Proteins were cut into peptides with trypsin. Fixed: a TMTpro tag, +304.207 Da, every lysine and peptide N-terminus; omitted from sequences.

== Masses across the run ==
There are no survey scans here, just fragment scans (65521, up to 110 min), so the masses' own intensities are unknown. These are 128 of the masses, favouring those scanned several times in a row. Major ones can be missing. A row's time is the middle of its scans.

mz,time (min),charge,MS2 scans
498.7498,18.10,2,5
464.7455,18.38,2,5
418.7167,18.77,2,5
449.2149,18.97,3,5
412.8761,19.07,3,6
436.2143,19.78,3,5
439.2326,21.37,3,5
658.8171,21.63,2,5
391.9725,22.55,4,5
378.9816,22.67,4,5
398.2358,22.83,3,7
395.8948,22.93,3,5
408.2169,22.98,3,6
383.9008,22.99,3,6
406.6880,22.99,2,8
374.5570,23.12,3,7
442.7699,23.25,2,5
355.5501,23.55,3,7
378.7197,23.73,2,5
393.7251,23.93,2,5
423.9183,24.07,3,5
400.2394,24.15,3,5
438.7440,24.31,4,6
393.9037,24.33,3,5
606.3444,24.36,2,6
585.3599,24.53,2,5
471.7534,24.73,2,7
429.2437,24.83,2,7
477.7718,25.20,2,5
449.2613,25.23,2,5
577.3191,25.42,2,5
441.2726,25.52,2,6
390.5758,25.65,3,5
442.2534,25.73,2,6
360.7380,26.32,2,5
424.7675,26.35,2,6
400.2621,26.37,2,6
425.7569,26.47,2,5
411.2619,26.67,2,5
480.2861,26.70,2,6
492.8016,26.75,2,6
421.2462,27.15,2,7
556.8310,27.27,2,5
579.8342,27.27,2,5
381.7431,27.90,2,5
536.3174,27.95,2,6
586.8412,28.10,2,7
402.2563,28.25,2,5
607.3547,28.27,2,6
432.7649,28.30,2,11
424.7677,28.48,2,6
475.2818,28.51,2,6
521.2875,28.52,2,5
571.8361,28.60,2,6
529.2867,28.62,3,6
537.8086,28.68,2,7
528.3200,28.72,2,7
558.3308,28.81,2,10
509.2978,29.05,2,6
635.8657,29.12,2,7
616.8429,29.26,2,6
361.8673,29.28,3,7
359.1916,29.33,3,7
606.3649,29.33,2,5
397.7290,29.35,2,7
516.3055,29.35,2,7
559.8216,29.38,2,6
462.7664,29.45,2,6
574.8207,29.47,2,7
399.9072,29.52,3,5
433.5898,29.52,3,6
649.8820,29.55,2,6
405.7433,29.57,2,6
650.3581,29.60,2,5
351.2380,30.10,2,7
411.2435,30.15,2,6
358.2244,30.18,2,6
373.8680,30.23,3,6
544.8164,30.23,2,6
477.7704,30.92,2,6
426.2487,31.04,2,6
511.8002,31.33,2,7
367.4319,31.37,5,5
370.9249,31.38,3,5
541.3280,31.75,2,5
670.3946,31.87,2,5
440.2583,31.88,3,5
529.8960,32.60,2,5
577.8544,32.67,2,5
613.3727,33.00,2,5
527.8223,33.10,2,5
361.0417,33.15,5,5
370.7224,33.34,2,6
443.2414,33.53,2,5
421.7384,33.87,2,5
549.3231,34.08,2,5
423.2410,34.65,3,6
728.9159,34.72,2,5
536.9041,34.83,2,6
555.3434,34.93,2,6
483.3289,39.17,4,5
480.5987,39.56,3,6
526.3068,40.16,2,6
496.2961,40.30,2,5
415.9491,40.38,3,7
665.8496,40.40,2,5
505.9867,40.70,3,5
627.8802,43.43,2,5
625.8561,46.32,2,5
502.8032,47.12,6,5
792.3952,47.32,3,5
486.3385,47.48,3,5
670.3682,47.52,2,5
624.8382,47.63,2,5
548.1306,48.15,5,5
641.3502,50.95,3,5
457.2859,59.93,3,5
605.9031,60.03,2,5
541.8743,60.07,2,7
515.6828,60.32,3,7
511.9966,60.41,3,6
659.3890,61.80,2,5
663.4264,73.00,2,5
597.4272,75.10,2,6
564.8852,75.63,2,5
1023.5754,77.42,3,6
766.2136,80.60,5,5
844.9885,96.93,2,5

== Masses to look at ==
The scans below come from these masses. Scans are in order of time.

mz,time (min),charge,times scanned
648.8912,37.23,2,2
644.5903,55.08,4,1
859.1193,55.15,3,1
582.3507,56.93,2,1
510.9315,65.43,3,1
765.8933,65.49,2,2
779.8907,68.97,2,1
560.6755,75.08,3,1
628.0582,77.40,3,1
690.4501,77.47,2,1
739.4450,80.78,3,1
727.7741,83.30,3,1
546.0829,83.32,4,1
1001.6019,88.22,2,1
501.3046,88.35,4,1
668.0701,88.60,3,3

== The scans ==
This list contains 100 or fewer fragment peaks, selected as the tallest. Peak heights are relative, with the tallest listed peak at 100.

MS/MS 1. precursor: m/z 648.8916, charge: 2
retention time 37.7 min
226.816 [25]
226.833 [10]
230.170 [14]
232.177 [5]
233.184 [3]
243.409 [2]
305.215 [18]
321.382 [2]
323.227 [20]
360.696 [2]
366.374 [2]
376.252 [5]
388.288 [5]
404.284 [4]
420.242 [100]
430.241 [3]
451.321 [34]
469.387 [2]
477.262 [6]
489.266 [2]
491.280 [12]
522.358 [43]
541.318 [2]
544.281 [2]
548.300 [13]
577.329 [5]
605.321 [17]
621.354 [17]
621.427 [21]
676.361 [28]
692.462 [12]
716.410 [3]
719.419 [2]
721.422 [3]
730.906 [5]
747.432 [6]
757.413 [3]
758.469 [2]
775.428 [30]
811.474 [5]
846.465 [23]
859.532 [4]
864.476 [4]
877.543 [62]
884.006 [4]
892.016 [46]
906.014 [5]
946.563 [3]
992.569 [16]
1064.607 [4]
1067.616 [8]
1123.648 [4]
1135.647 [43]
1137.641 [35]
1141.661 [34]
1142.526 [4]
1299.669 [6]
Peptide: N[+0.9840]GQAVAK
Assignment confidence: very high, 99%
Labelled peaks:
mz,ion
305.215,intact tag
420.242,b1
451.321,y1
477.262,b2
522.358,y2
577.329,a3
605.321,b3
621.427,y3
676.361,b4
692.462,y4
747.432,a5
757.413,b5-H2O
775.428,b5
846.465,b6
877.543,y6

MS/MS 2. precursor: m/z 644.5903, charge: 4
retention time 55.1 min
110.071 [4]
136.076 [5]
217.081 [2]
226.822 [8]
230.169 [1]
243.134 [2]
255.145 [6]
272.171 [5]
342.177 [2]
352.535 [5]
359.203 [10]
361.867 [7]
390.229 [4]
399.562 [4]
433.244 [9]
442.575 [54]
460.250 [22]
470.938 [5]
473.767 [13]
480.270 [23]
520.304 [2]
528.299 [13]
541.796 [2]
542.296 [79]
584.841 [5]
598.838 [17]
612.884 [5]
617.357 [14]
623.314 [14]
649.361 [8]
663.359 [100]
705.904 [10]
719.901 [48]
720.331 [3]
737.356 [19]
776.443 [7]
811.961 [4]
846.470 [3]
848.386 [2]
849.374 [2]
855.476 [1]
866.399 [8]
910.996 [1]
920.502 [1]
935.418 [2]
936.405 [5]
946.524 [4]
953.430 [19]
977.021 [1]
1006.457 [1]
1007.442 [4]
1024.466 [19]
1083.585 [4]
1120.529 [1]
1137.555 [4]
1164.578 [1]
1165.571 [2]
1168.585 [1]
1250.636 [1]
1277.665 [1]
Peptide: VRQEEHIELIASENYTSPR
Assignment confidence: very high, 99%
Labelled peaks:
mz,ion
110.071,imm(H)
136.076,imm(Y)
217.081,internal SE
243.134,internal IE
255.145,y2-NH3
272.171,y2
342.177,y3-NH3
359.203,y3
361.867,b6³⁺
399.562,b7³⁺
442.575,b8³⁺
460.250,y4
473.767,b5²⁺
480.270,b9³⁺
542.296,b6²⁺
598.838,b7²⁺
623.314,y5
663.359,b8²⁺
719.901,b9²⁺
720.331,y6-NH3
737.356,y6
776.443,b10²⁺
811.961,b11²⁺
846.470,b12-H2O²⁺
848.386,y7-H2O
849.374,y7-NH3
855.476,b12²⁺
866.399,y7
910.996,b13-H2O²⁺
935.418,y8-H2O
936.405,y8-NH3
946.524,b5
953.430,y8
977.021,b14²⁺
1006.457,y9-H2O
1007.442,y9-NH3
1024.466,y9
1083.585,b6
1120.529,y10-NH3
1137.555,y10
1250.636,y11

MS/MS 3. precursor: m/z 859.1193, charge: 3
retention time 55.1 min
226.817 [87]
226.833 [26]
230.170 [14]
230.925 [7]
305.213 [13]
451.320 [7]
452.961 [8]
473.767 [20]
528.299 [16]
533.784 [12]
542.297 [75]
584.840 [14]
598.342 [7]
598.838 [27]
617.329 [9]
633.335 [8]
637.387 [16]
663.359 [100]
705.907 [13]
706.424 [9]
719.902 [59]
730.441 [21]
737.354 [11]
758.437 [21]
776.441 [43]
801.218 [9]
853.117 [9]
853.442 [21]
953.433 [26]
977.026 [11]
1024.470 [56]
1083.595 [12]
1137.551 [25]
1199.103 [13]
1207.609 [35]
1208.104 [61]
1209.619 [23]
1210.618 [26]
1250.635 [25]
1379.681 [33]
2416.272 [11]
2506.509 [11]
The same neutral mass as scan 2, at another charge and at about the same time. The peaks in common include scan 2's b9²⁺, b10²⁺, b14²⁺, y6, y8, y9, y10 and y11.
Peptide: VRQEEHIELIASENYTSPR
Assignment confidence: very high, 99%
Labelled peaks:
mz,ion
305.213,intact tag
473.767,b5²⁺
533.784,b6-NH3²⁺
542.297,b6²⁺
598.838,b7²⁺
663.359,b8²⁺
719.902,b9²⁺
737.354,y6
776.441,b10²⁺
853.117,p-H2O³⁺
853.442,p-NH3³⁺
953.433,y8
977.026,b14²⁺
1024.470,y9
1083.595,b6
1137.551,y10
1250.635,y11
1379.681,y12

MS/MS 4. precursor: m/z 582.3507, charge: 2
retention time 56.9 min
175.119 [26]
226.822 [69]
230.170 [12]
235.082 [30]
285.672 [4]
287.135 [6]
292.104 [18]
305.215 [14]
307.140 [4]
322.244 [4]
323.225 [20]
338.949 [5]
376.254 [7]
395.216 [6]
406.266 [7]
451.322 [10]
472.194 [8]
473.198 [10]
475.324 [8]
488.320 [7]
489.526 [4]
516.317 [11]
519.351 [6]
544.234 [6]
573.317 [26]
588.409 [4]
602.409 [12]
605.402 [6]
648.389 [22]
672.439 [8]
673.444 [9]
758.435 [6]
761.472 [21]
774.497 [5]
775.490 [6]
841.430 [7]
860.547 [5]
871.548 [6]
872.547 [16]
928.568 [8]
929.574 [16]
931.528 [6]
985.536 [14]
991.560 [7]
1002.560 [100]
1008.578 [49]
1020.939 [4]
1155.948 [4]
Peptide: TIELVER
Assignment confidence: moderate, 80%
Labelled peaks:
mz,ion
175.119,y1
287.135,y2-NH3
305.215,intact tag
406.266,b1
516.317,y4
519.351,b2
648.389,b3
758.435,y6
761.472,b4
860.547,b5

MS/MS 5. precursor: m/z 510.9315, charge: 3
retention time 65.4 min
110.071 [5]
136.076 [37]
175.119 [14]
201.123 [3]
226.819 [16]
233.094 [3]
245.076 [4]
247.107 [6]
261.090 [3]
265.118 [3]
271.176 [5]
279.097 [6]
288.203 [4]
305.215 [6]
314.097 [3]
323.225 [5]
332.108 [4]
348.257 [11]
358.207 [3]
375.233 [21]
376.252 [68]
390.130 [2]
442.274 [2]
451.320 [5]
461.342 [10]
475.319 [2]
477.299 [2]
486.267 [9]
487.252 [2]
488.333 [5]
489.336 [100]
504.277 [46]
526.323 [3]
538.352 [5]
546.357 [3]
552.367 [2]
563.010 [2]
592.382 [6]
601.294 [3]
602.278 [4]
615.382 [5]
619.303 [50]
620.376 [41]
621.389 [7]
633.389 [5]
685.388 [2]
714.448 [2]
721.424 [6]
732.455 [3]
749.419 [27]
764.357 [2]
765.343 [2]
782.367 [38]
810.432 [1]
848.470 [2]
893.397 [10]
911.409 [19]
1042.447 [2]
Peptide: ALMEYDESLR
Assignment confidence: very high, 99%
Labelled peaks:
mz,ion
136.076,imm(Y)
175.119,y1
201.123,internal SL
233.094,internal ME-CO
245.076,internal DE
261.090,internal ME
271.176,y2-NH3
279.097,internal YD
288.203,y2
305.215,intact tag
314.097,internal DES-H2O
332.108,internal DES
348.257,a1
358.207,y3-NH3
375.233,y3
376.252,b1
461.342,a2
486.267,y4-H2O
487.252,y4-NH3
489.336,b2
504.277,y4
592.382,a3
601.294,y5-H2O
602.278,y5-NH3
619.303,y5
620.376,b3
721.424,a4
749.419,b4
764.357,y6-H2O
765.343,y6-NH3
782.367,y6
893.397,y7-H2O
911.409,y7
1042.447,y8
Probably co-isolated: AVASVLM[+15.9949]SK (3+, m/z 510.65): y1 451.320, b2 475.319, y2 538.352, b3 546.357, b4 633.389, y3 685.388, b5 732.455

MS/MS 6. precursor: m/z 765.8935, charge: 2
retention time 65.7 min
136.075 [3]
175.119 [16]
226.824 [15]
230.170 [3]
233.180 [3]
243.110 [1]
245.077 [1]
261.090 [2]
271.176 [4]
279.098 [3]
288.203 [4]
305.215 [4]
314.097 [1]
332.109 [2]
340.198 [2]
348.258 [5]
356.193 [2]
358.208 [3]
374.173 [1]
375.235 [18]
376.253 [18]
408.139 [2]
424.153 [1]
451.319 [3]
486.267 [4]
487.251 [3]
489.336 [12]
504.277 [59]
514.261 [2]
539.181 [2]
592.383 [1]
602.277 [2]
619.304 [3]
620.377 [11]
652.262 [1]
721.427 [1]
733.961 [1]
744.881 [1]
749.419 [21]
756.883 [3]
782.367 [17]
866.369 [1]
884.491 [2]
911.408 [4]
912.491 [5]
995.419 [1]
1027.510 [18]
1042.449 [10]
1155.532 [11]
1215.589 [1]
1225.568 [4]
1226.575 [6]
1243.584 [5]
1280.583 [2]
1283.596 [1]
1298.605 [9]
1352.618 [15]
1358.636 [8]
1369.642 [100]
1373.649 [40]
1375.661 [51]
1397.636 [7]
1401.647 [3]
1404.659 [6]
The same neutral mass as scan 5, at another charge and at about the same time. Shared peaks include that scan's y1, y2, y3, y4, y5, y6, y7 and y8.
Peptide: ALMEYDESLR
Assignment confidence: very high, 99%
Labelled peaks:
mz,ion
136.075,imm(Y)
175.119,y1
245.077,internal DE
261.090,internal ME
271.176,y2-NH3
279.098,internal YD
288.203,y2
305.215,intact tag
314.097,internal DES-H2O
332.109,internal DES
348.258,a1
358.208,y3-NH3
374.173,internal LME
375.235,y3
376.253,b1
408.139,internal EYD
424.153,internal MEY
486.267,y4-H2O
487.251,y4-NH3
489.336,b2
504.277,y4
539.181,internal MEYD
592.383,a3
602.277,y5-NH3
619.304,y5
620.377,b3
721.427,a4
749.419,b4
756.883,p-H2O²⁺
782.367,y6
911.408,y7
1027.510,b6
1042.449,y8
1155.532,y9
1215.589,a8
1225.568,b8-H2O
1243.584,b8

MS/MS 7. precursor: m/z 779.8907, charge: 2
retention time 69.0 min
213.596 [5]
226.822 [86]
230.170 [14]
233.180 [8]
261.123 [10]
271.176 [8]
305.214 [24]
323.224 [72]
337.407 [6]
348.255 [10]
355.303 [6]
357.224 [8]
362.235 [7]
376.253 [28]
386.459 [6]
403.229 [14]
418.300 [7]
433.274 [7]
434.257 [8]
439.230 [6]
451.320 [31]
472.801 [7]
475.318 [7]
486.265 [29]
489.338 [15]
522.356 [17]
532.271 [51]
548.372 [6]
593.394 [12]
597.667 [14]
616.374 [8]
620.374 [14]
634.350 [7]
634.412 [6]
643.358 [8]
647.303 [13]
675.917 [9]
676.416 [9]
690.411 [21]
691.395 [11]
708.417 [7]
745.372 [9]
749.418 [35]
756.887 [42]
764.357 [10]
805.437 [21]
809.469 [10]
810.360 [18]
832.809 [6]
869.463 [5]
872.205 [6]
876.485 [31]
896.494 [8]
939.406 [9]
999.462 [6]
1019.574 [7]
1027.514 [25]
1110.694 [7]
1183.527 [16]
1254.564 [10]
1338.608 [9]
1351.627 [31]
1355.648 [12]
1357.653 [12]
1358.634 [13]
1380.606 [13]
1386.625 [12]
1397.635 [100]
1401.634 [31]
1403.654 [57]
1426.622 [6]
Relative to scan 5, the neutral mass is about 27.99 Da heavier. Shared peaks include that scan's b1, b2, b3 and b4. Shifted by that mass: that scan's y3 to 403.229, y4 to 532.271, y5 to 647.303, y6 to 810.360, y7 to 939.406.
Peptide: ALMEYDES[+27.9949]LR
Assignment confidence: high, 90%
Labelled peaks:
mz,ion
271.176,y2-NH3
305.214,intact tag
348.255,a1
376.253,b1
403.229,y3
489.338,b2
532.271,y4
620.374,b3
647.303,y5
749.418,b4
810.360,y6
939.406,y7
1027.514,b6
1183.527,y9

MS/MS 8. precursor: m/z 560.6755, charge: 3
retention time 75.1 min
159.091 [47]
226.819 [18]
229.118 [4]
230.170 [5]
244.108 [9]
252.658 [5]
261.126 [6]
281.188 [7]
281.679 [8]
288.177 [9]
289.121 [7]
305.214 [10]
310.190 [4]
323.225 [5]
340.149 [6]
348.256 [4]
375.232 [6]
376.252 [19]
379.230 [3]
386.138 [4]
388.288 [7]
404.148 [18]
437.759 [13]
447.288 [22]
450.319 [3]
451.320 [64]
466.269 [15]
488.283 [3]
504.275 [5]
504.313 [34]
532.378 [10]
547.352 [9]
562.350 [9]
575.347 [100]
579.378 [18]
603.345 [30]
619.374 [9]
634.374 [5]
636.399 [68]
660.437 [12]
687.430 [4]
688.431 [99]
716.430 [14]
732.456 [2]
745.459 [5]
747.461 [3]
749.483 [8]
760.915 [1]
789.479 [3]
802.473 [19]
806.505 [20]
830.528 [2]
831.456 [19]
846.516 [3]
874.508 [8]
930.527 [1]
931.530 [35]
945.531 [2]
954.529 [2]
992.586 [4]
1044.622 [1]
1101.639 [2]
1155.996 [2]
Peptide: AQALWGLGQK
Assignment confidence: very high, 99%
Labelled peaks:
mz,ion
159.091,imm(W)
244.108,internal WG
281.679,y2-NH3²⁺
305.214,intact tag
310.190,y3-NH3²⁺
348.256,a1
376.252,b1
451.320,y1
488.283,y6-NH3²⁺
504.313,b2
547.352,a3
562.350,y2-NH3
575.347,b3
579.378,y2
619.374,y3-NH3
636.399,y3
660.437,a4
688.431,b4
732.456,y4-NH3
749.483,y4
789.479,y5-NH3
806.505,y5
846.516,a5
874.508,b5
931.530,b6
992.586,y6
1044.622,b7
1101.639,b8

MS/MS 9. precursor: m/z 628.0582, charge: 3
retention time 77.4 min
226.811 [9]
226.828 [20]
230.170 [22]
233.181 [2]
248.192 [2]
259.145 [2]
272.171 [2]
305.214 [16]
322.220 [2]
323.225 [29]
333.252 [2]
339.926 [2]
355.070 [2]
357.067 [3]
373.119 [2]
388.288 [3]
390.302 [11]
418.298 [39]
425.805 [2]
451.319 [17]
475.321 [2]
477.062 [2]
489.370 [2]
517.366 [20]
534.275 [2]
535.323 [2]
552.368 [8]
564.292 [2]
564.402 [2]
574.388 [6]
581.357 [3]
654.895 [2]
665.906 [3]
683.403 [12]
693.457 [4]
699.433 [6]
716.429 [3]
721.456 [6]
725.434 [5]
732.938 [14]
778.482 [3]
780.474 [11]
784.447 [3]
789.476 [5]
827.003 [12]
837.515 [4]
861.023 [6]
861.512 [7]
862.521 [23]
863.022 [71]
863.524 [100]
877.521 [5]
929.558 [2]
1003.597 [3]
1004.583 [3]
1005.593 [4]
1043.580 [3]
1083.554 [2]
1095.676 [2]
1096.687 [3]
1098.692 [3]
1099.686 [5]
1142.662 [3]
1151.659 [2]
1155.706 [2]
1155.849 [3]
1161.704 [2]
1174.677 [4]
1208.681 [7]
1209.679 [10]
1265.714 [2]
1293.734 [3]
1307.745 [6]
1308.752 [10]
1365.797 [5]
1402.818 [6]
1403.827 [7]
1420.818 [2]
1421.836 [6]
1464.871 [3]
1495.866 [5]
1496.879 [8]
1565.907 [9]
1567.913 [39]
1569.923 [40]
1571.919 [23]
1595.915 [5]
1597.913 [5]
Peptide: LVITSRNTELK
Assignment confidence: very high, 98%
Labelled peaks:
mz,ion
305.214,intact tag
390.302,a1
418.298,b1
451.319,y1
489.370,a2
517.366,b2
564.402,y2
683.403,y9²⁺
716.429,b10²⁺
732.938,y10²⁺
1151.659,y7
1365.797,y9
1464.871,y10

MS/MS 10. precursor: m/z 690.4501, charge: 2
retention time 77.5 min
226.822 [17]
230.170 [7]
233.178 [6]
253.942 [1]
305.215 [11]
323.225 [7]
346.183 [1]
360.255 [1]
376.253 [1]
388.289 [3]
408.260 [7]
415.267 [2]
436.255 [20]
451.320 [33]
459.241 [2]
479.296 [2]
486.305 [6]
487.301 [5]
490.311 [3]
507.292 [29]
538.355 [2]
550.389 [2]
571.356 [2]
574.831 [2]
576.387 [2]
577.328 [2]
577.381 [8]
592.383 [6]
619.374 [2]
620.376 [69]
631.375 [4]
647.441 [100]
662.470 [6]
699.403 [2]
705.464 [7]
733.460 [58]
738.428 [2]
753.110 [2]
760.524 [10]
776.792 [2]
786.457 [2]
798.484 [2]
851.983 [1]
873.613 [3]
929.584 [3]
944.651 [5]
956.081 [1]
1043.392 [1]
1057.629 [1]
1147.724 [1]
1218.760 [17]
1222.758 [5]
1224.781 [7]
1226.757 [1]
Peptide: MALIPVK
Assignment confidence: very high, 99%
Labelled peaks:
mz,ion
305.215,intact tag
408.260,a1
436.255,b1
451.320,y1
479.296,a2
507.292,b2
550.389,y2
592.383,a3
620.376,b3
647.441,y3
705.464,a4
733.460,b4
760.524,y4
873.613,y5
929.584,b6
944.651,y6

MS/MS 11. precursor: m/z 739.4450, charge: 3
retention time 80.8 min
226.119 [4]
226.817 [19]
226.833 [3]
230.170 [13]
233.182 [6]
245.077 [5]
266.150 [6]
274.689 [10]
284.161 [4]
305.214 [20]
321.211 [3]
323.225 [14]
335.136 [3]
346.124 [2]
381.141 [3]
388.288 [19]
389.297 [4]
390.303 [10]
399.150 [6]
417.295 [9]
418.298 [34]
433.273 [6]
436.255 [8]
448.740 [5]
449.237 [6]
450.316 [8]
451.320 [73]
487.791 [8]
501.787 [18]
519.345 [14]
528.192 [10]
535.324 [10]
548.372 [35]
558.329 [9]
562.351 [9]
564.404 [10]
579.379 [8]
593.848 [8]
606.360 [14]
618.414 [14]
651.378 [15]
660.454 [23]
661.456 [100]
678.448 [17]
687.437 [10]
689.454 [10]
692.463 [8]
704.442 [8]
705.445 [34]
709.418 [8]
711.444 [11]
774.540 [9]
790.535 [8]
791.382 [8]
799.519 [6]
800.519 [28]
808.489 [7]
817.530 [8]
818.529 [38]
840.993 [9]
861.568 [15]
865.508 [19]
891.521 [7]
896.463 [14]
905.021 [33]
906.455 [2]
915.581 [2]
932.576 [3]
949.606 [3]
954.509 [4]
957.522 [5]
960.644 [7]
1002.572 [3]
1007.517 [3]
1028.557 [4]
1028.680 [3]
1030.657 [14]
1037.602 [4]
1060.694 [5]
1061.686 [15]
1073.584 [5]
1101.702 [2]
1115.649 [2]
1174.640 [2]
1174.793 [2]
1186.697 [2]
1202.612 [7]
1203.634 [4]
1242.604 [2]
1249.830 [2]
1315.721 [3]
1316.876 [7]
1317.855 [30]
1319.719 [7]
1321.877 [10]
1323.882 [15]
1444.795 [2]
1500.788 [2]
Peptide: VYAAVGHLAPQILQK
Assignment confidence: high, 90%
Labelled peaks:
mz,ion
305.214,intact tag
451.320,y1
501.787,b7²⁺
558.329,b8²⁺
562.351,y2-NH3
579.379,y2
593.848,b9²⁺
692.463,y3
709.418,b4
808.489,b5
865.508,b6
1002.572,b7
1030.657,y6
1101.702,y7
1115.649,b8
1186.697,b9

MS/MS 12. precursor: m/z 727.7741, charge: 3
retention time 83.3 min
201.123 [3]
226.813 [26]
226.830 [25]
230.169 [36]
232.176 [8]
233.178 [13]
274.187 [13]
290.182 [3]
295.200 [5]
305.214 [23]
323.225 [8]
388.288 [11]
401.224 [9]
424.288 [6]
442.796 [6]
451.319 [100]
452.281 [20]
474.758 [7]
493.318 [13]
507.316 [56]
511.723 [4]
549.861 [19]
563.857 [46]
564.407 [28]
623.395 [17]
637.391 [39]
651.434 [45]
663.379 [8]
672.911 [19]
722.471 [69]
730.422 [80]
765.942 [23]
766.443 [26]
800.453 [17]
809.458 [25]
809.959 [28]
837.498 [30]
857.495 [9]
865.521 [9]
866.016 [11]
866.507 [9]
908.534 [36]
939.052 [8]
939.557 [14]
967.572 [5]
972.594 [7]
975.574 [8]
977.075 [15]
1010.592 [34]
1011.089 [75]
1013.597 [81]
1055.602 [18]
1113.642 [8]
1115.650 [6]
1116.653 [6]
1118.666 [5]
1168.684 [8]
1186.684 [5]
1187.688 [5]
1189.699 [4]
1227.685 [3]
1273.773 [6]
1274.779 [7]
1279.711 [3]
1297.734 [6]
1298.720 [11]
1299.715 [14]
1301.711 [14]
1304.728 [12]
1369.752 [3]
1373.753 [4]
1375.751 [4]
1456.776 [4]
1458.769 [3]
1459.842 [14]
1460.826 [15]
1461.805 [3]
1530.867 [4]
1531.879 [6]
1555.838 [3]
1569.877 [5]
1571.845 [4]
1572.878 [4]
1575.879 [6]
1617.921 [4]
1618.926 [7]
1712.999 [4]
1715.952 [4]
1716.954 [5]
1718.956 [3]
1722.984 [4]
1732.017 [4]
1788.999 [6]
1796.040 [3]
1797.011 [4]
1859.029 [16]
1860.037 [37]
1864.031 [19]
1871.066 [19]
Peptide: FKELFADASIK
Assignment confidence: very high, 99%
Labelled peaks:
mz,ion
201.123,internal SI
305.214,intact tag
424.288,a1
442.796,b2²⁺
451.319,y1
452.281,b1
507.316,b3²⁺
563.857,b4²⁺
564.407,y2
637.391,b5²⁺
651.434,y3
672.911,b6²⁺
722.471,y4
730.422,b7²⁺
765.942,b8²⁺
766.443,b8²⁺ M+1
800.453,b9-H2O²⁺
809.458,b9²⁺
809.959,b9²⁺ M+1
837.498,y5
865.521,y10²⁺
866.016,y10²⁺ M+1
908.534,y6
1055.602,y7
1168.684,y8
1273.773,b5
1274.779,b5 M+1
1279.711,y9-H2O
1297.734,y9
1459.842,b7
1530.867,b8
1531.879,b8 M+1
1617.921,b9
1618.926,b9 M+1

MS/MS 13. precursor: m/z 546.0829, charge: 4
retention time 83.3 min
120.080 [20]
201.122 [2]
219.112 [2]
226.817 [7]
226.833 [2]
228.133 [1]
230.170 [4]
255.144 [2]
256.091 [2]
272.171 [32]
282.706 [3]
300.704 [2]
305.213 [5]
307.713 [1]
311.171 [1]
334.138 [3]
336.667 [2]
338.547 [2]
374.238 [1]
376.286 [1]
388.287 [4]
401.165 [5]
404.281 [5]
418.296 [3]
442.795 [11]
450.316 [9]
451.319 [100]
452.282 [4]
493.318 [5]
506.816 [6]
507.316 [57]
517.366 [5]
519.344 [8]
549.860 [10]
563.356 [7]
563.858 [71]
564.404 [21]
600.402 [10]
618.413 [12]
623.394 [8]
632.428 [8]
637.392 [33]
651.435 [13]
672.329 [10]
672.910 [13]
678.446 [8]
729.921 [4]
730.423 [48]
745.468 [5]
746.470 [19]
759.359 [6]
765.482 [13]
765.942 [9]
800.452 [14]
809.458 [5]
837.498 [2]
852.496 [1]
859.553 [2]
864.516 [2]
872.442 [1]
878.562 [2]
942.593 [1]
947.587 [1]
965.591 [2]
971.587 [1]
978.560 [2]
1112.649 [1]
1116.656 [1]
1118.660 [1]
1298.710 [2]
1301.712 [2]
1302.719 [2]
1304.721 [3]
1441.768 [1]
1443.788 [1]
Same neutral mass as scan 12, in a different charge state and at about the same time. Shared peaks include that scan's b6²⁺, b7²⁺, b8²⁺, b9²⁺, y1, y2, y3 and y5.
Peptide: FKELFADASIK
Assignment confidence: very high, 99%
Labelled peaks:
mz,ion
120.080,imm(F)
201.122,internal SI
219.112,internal FA
282.706,y2²⁺
305.213,intact tag
334.138,internal FAD
442.795,b2²⁺
451.319,y1
452.282,b1
507.316,b3²⁺
563.858,b4²⁺
564.404,y2
637.392,b5²⁺
651.435,y3
672.910,b6²⁺
730.423,b7²⁺
765.942,b8²⁺
800.452,b9-H2O²⁺
809.458,b9²⁺
837.498,y5

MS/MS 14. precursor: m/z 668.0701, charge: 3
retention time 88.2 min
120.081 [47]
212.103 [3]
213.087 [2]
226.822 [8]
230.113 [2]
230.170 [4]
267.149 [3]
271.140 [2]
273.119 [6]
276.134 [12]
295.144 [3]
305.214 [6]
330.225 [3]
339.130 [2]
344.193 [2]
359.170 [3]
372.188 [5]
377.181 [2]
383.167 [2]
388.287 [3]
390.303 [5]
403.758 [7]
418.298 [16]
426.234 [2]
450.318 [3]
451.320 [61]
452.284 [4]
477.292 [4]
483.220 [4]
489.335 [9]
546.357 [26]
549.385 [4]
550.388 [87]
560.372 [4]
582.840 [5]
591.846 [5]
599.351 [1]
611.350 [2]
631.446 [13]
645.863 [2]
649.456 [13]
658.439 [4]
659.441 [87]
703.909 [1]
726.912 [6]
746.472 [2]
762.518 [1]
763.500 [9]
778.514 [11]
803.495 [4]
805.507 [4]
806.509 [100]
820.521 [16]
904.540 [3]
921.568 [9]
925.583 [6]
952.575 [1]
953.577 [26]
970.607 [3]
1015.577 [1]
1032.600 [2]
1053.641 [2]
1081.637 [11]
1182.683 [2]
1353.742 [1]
Peptide: IAGLFFQTGNVVK
Assignment confidence: very high, 99%
Labelled peaks:
mz,ion
120.081,imm(F)
212.103,internal QT-H2O
230.113,internal QT
267.149,internal FF-CO
271.140,internal GNV
273.119,internal TGN
276.134,internal FQ
295.144,internal FF
305.214,intact tag
359.170,internal FQT-H2O
372.188,internal TGNV
377.181,internal FQT
390.303,a1
418.298,b1
451.320,y1
452.284,y6-H2O²⁺
489.335,b2
546.357,b3
550.388,y2
631.446,y3-H2O
649.456,y3
659.441,b4
746.472,y4-NH3
763.500,y4
778.514,a5
803.495,y5-NH3
806.509,b5
820.521,y5
904.540,y6-NH3
921.568,y6
925.583,a6
953.577,b6
1032.600,y7-NH3
1053.641,a7
1081.637,b7
1182.683,b8
1353.742,b10

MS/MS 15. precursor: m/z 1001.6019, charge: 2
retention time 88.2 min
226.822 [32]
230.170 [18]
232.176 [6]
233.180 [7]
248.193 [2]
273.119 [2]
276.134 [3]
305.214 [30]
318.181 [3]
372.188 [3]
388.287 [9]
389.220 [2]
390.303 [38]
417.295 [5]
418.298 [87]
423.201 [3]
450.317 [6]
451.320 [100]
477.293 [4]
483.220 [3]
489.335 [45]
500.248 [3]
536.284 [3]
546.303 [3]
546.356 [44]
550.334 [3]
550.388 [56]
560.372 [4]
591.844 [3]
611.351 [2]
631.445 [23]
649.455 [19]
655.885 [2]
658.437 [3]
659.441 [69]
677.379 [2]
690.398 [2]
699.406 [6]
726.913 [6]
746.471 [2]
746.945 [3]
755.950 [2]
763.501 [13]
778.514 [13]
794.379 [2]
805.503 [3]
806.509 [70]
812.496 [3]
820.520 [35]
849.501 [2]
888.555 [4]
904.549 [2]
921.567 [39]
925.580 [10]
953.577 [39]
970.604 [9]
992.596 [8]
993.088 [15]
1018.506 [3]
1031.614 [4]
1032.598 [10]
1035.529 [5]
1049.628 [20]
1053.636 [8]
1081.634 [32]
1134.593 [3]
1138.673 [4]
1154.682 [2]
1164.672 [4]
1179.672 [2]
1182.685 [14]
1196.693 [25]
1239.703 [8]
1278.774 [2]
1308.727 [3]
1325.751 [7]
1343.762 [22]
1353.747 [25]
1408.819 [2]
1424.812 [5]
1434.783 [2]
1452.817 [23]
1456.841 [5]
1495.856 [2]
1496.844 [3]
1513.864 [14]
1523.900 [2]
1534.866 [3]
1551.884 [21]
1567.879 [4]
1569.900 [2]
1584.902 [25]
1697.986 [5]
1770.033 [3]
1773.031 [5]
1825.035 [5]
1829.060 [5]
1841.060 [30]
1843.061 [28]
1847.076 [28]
Same neutral mass as scan 14, in a different charge state and at about the same time. Shared peaks include scan 14's b8, b10, y1, y2, y3, y4, y5 and y6.
Peptide: IAGLFFQTGNVVK
Assignment confidence: very high, 99%
Labelled peaks:
mz,ion
273.119,internal TGN
276.134,internal FQ
305.214,intact tag
318.181,internal GLF
372.188,internal TGNV
389.220,internal AGLF
390.303,a1
418.298,b1
423.201,internal FFQ
451.320,y1
489.335,b2
536.284,internal LFFQ
546.356,b3
550.388,y2
631.445,y3-H2O
649.455,y3
659.441,b4
746.471,y4-NH3
763.501,y4
778.514,a5
806.509,b5
820.520,y5
904.549,y6-NH3
921.567,y6
925.580,a6
953.577,b6
992.596,p-H2O²⁺
993.088,p-NH3²⁺
1031.614,y7-H2O
1032.598,y7-NH3
1049.628,y7
1053.636,a7
1081.634,b7
1154.682,a8
1164.672,b8-H2O
1179.672,y8-NH3
1182.685,b8
1196.693,y8
1239.703,b9
1325.751,y9-H2O
1343.762,y9
1353.747,b10
1424.812,a11
1452.817,b11
1456.841,y10
1495.856,y11-H2O
1496.844,y11-NH3
1513.864,y11
1534.866,b12-NH3
1551.884,b12
1567.879,y12-NH3
1584.902,y12

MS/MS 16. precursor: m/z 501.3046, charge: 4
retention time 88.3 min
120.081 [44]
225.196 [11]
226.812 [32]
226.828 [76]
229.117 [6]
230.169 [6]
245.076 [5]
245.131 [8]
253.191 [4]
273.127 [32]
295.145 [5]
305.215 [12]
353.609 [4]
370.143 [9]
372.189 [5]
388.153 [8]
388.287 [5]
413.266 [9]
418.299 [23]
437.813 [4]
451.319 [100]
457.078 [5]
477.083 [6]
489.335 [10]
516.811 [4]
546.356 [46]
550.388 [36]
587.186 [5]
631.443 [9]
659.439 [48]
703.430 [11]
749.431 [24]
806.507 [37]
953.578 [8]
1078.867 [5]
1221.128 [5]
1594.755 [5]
Same neutral mass as scan 15, in a different charge state and at about the same time. The peaks in common include that scan's b1, b2, b3, b4, b5, b6, y1 and y2.
Peptide: IAGLFFQTGNVVK
Assignment confidence: very high, 99%
Labelled peaks:
mz,ion
120.081,imm(F)
295.145,internal FF
305.215,intact tag
372.189,internal TGNV
418.299,b1
451.319,y1
489.335,b2
546.356,b3
550.388,y2
631.443,y3-H2O
659.439,b4
806.507,b5
953.578,b6

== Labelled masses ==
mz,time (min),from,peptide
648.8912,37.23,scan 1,N[+0.9840]GQAVAK
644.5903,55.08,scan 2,VRQEEHIELIASENYTSPR
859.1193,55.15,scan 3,VRQEEHIELIASENYTSPR
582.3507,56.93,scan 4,TIELVER (uncertain)
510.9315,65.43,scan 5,ALMEYDESLR
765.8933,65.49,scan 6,ALMEYDESLR
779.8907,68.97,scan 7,ALMEYDES[+27.9949]LR
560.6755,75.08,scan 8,AQALWGLGQK
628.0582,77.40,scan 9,LVITSRNTELK
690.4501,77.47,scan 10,MALIPVK
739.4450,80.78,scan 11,VYAAVGHLAPQILQK
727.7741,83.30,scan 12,FKELFADASIK
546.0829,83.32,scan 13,FKELFADASIK
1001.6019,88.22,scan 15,IAGLFFQTGNVVK
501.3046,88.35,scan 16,IAGLFFQTGNVVK
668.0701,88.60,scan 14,IAGLFFQTGNVVK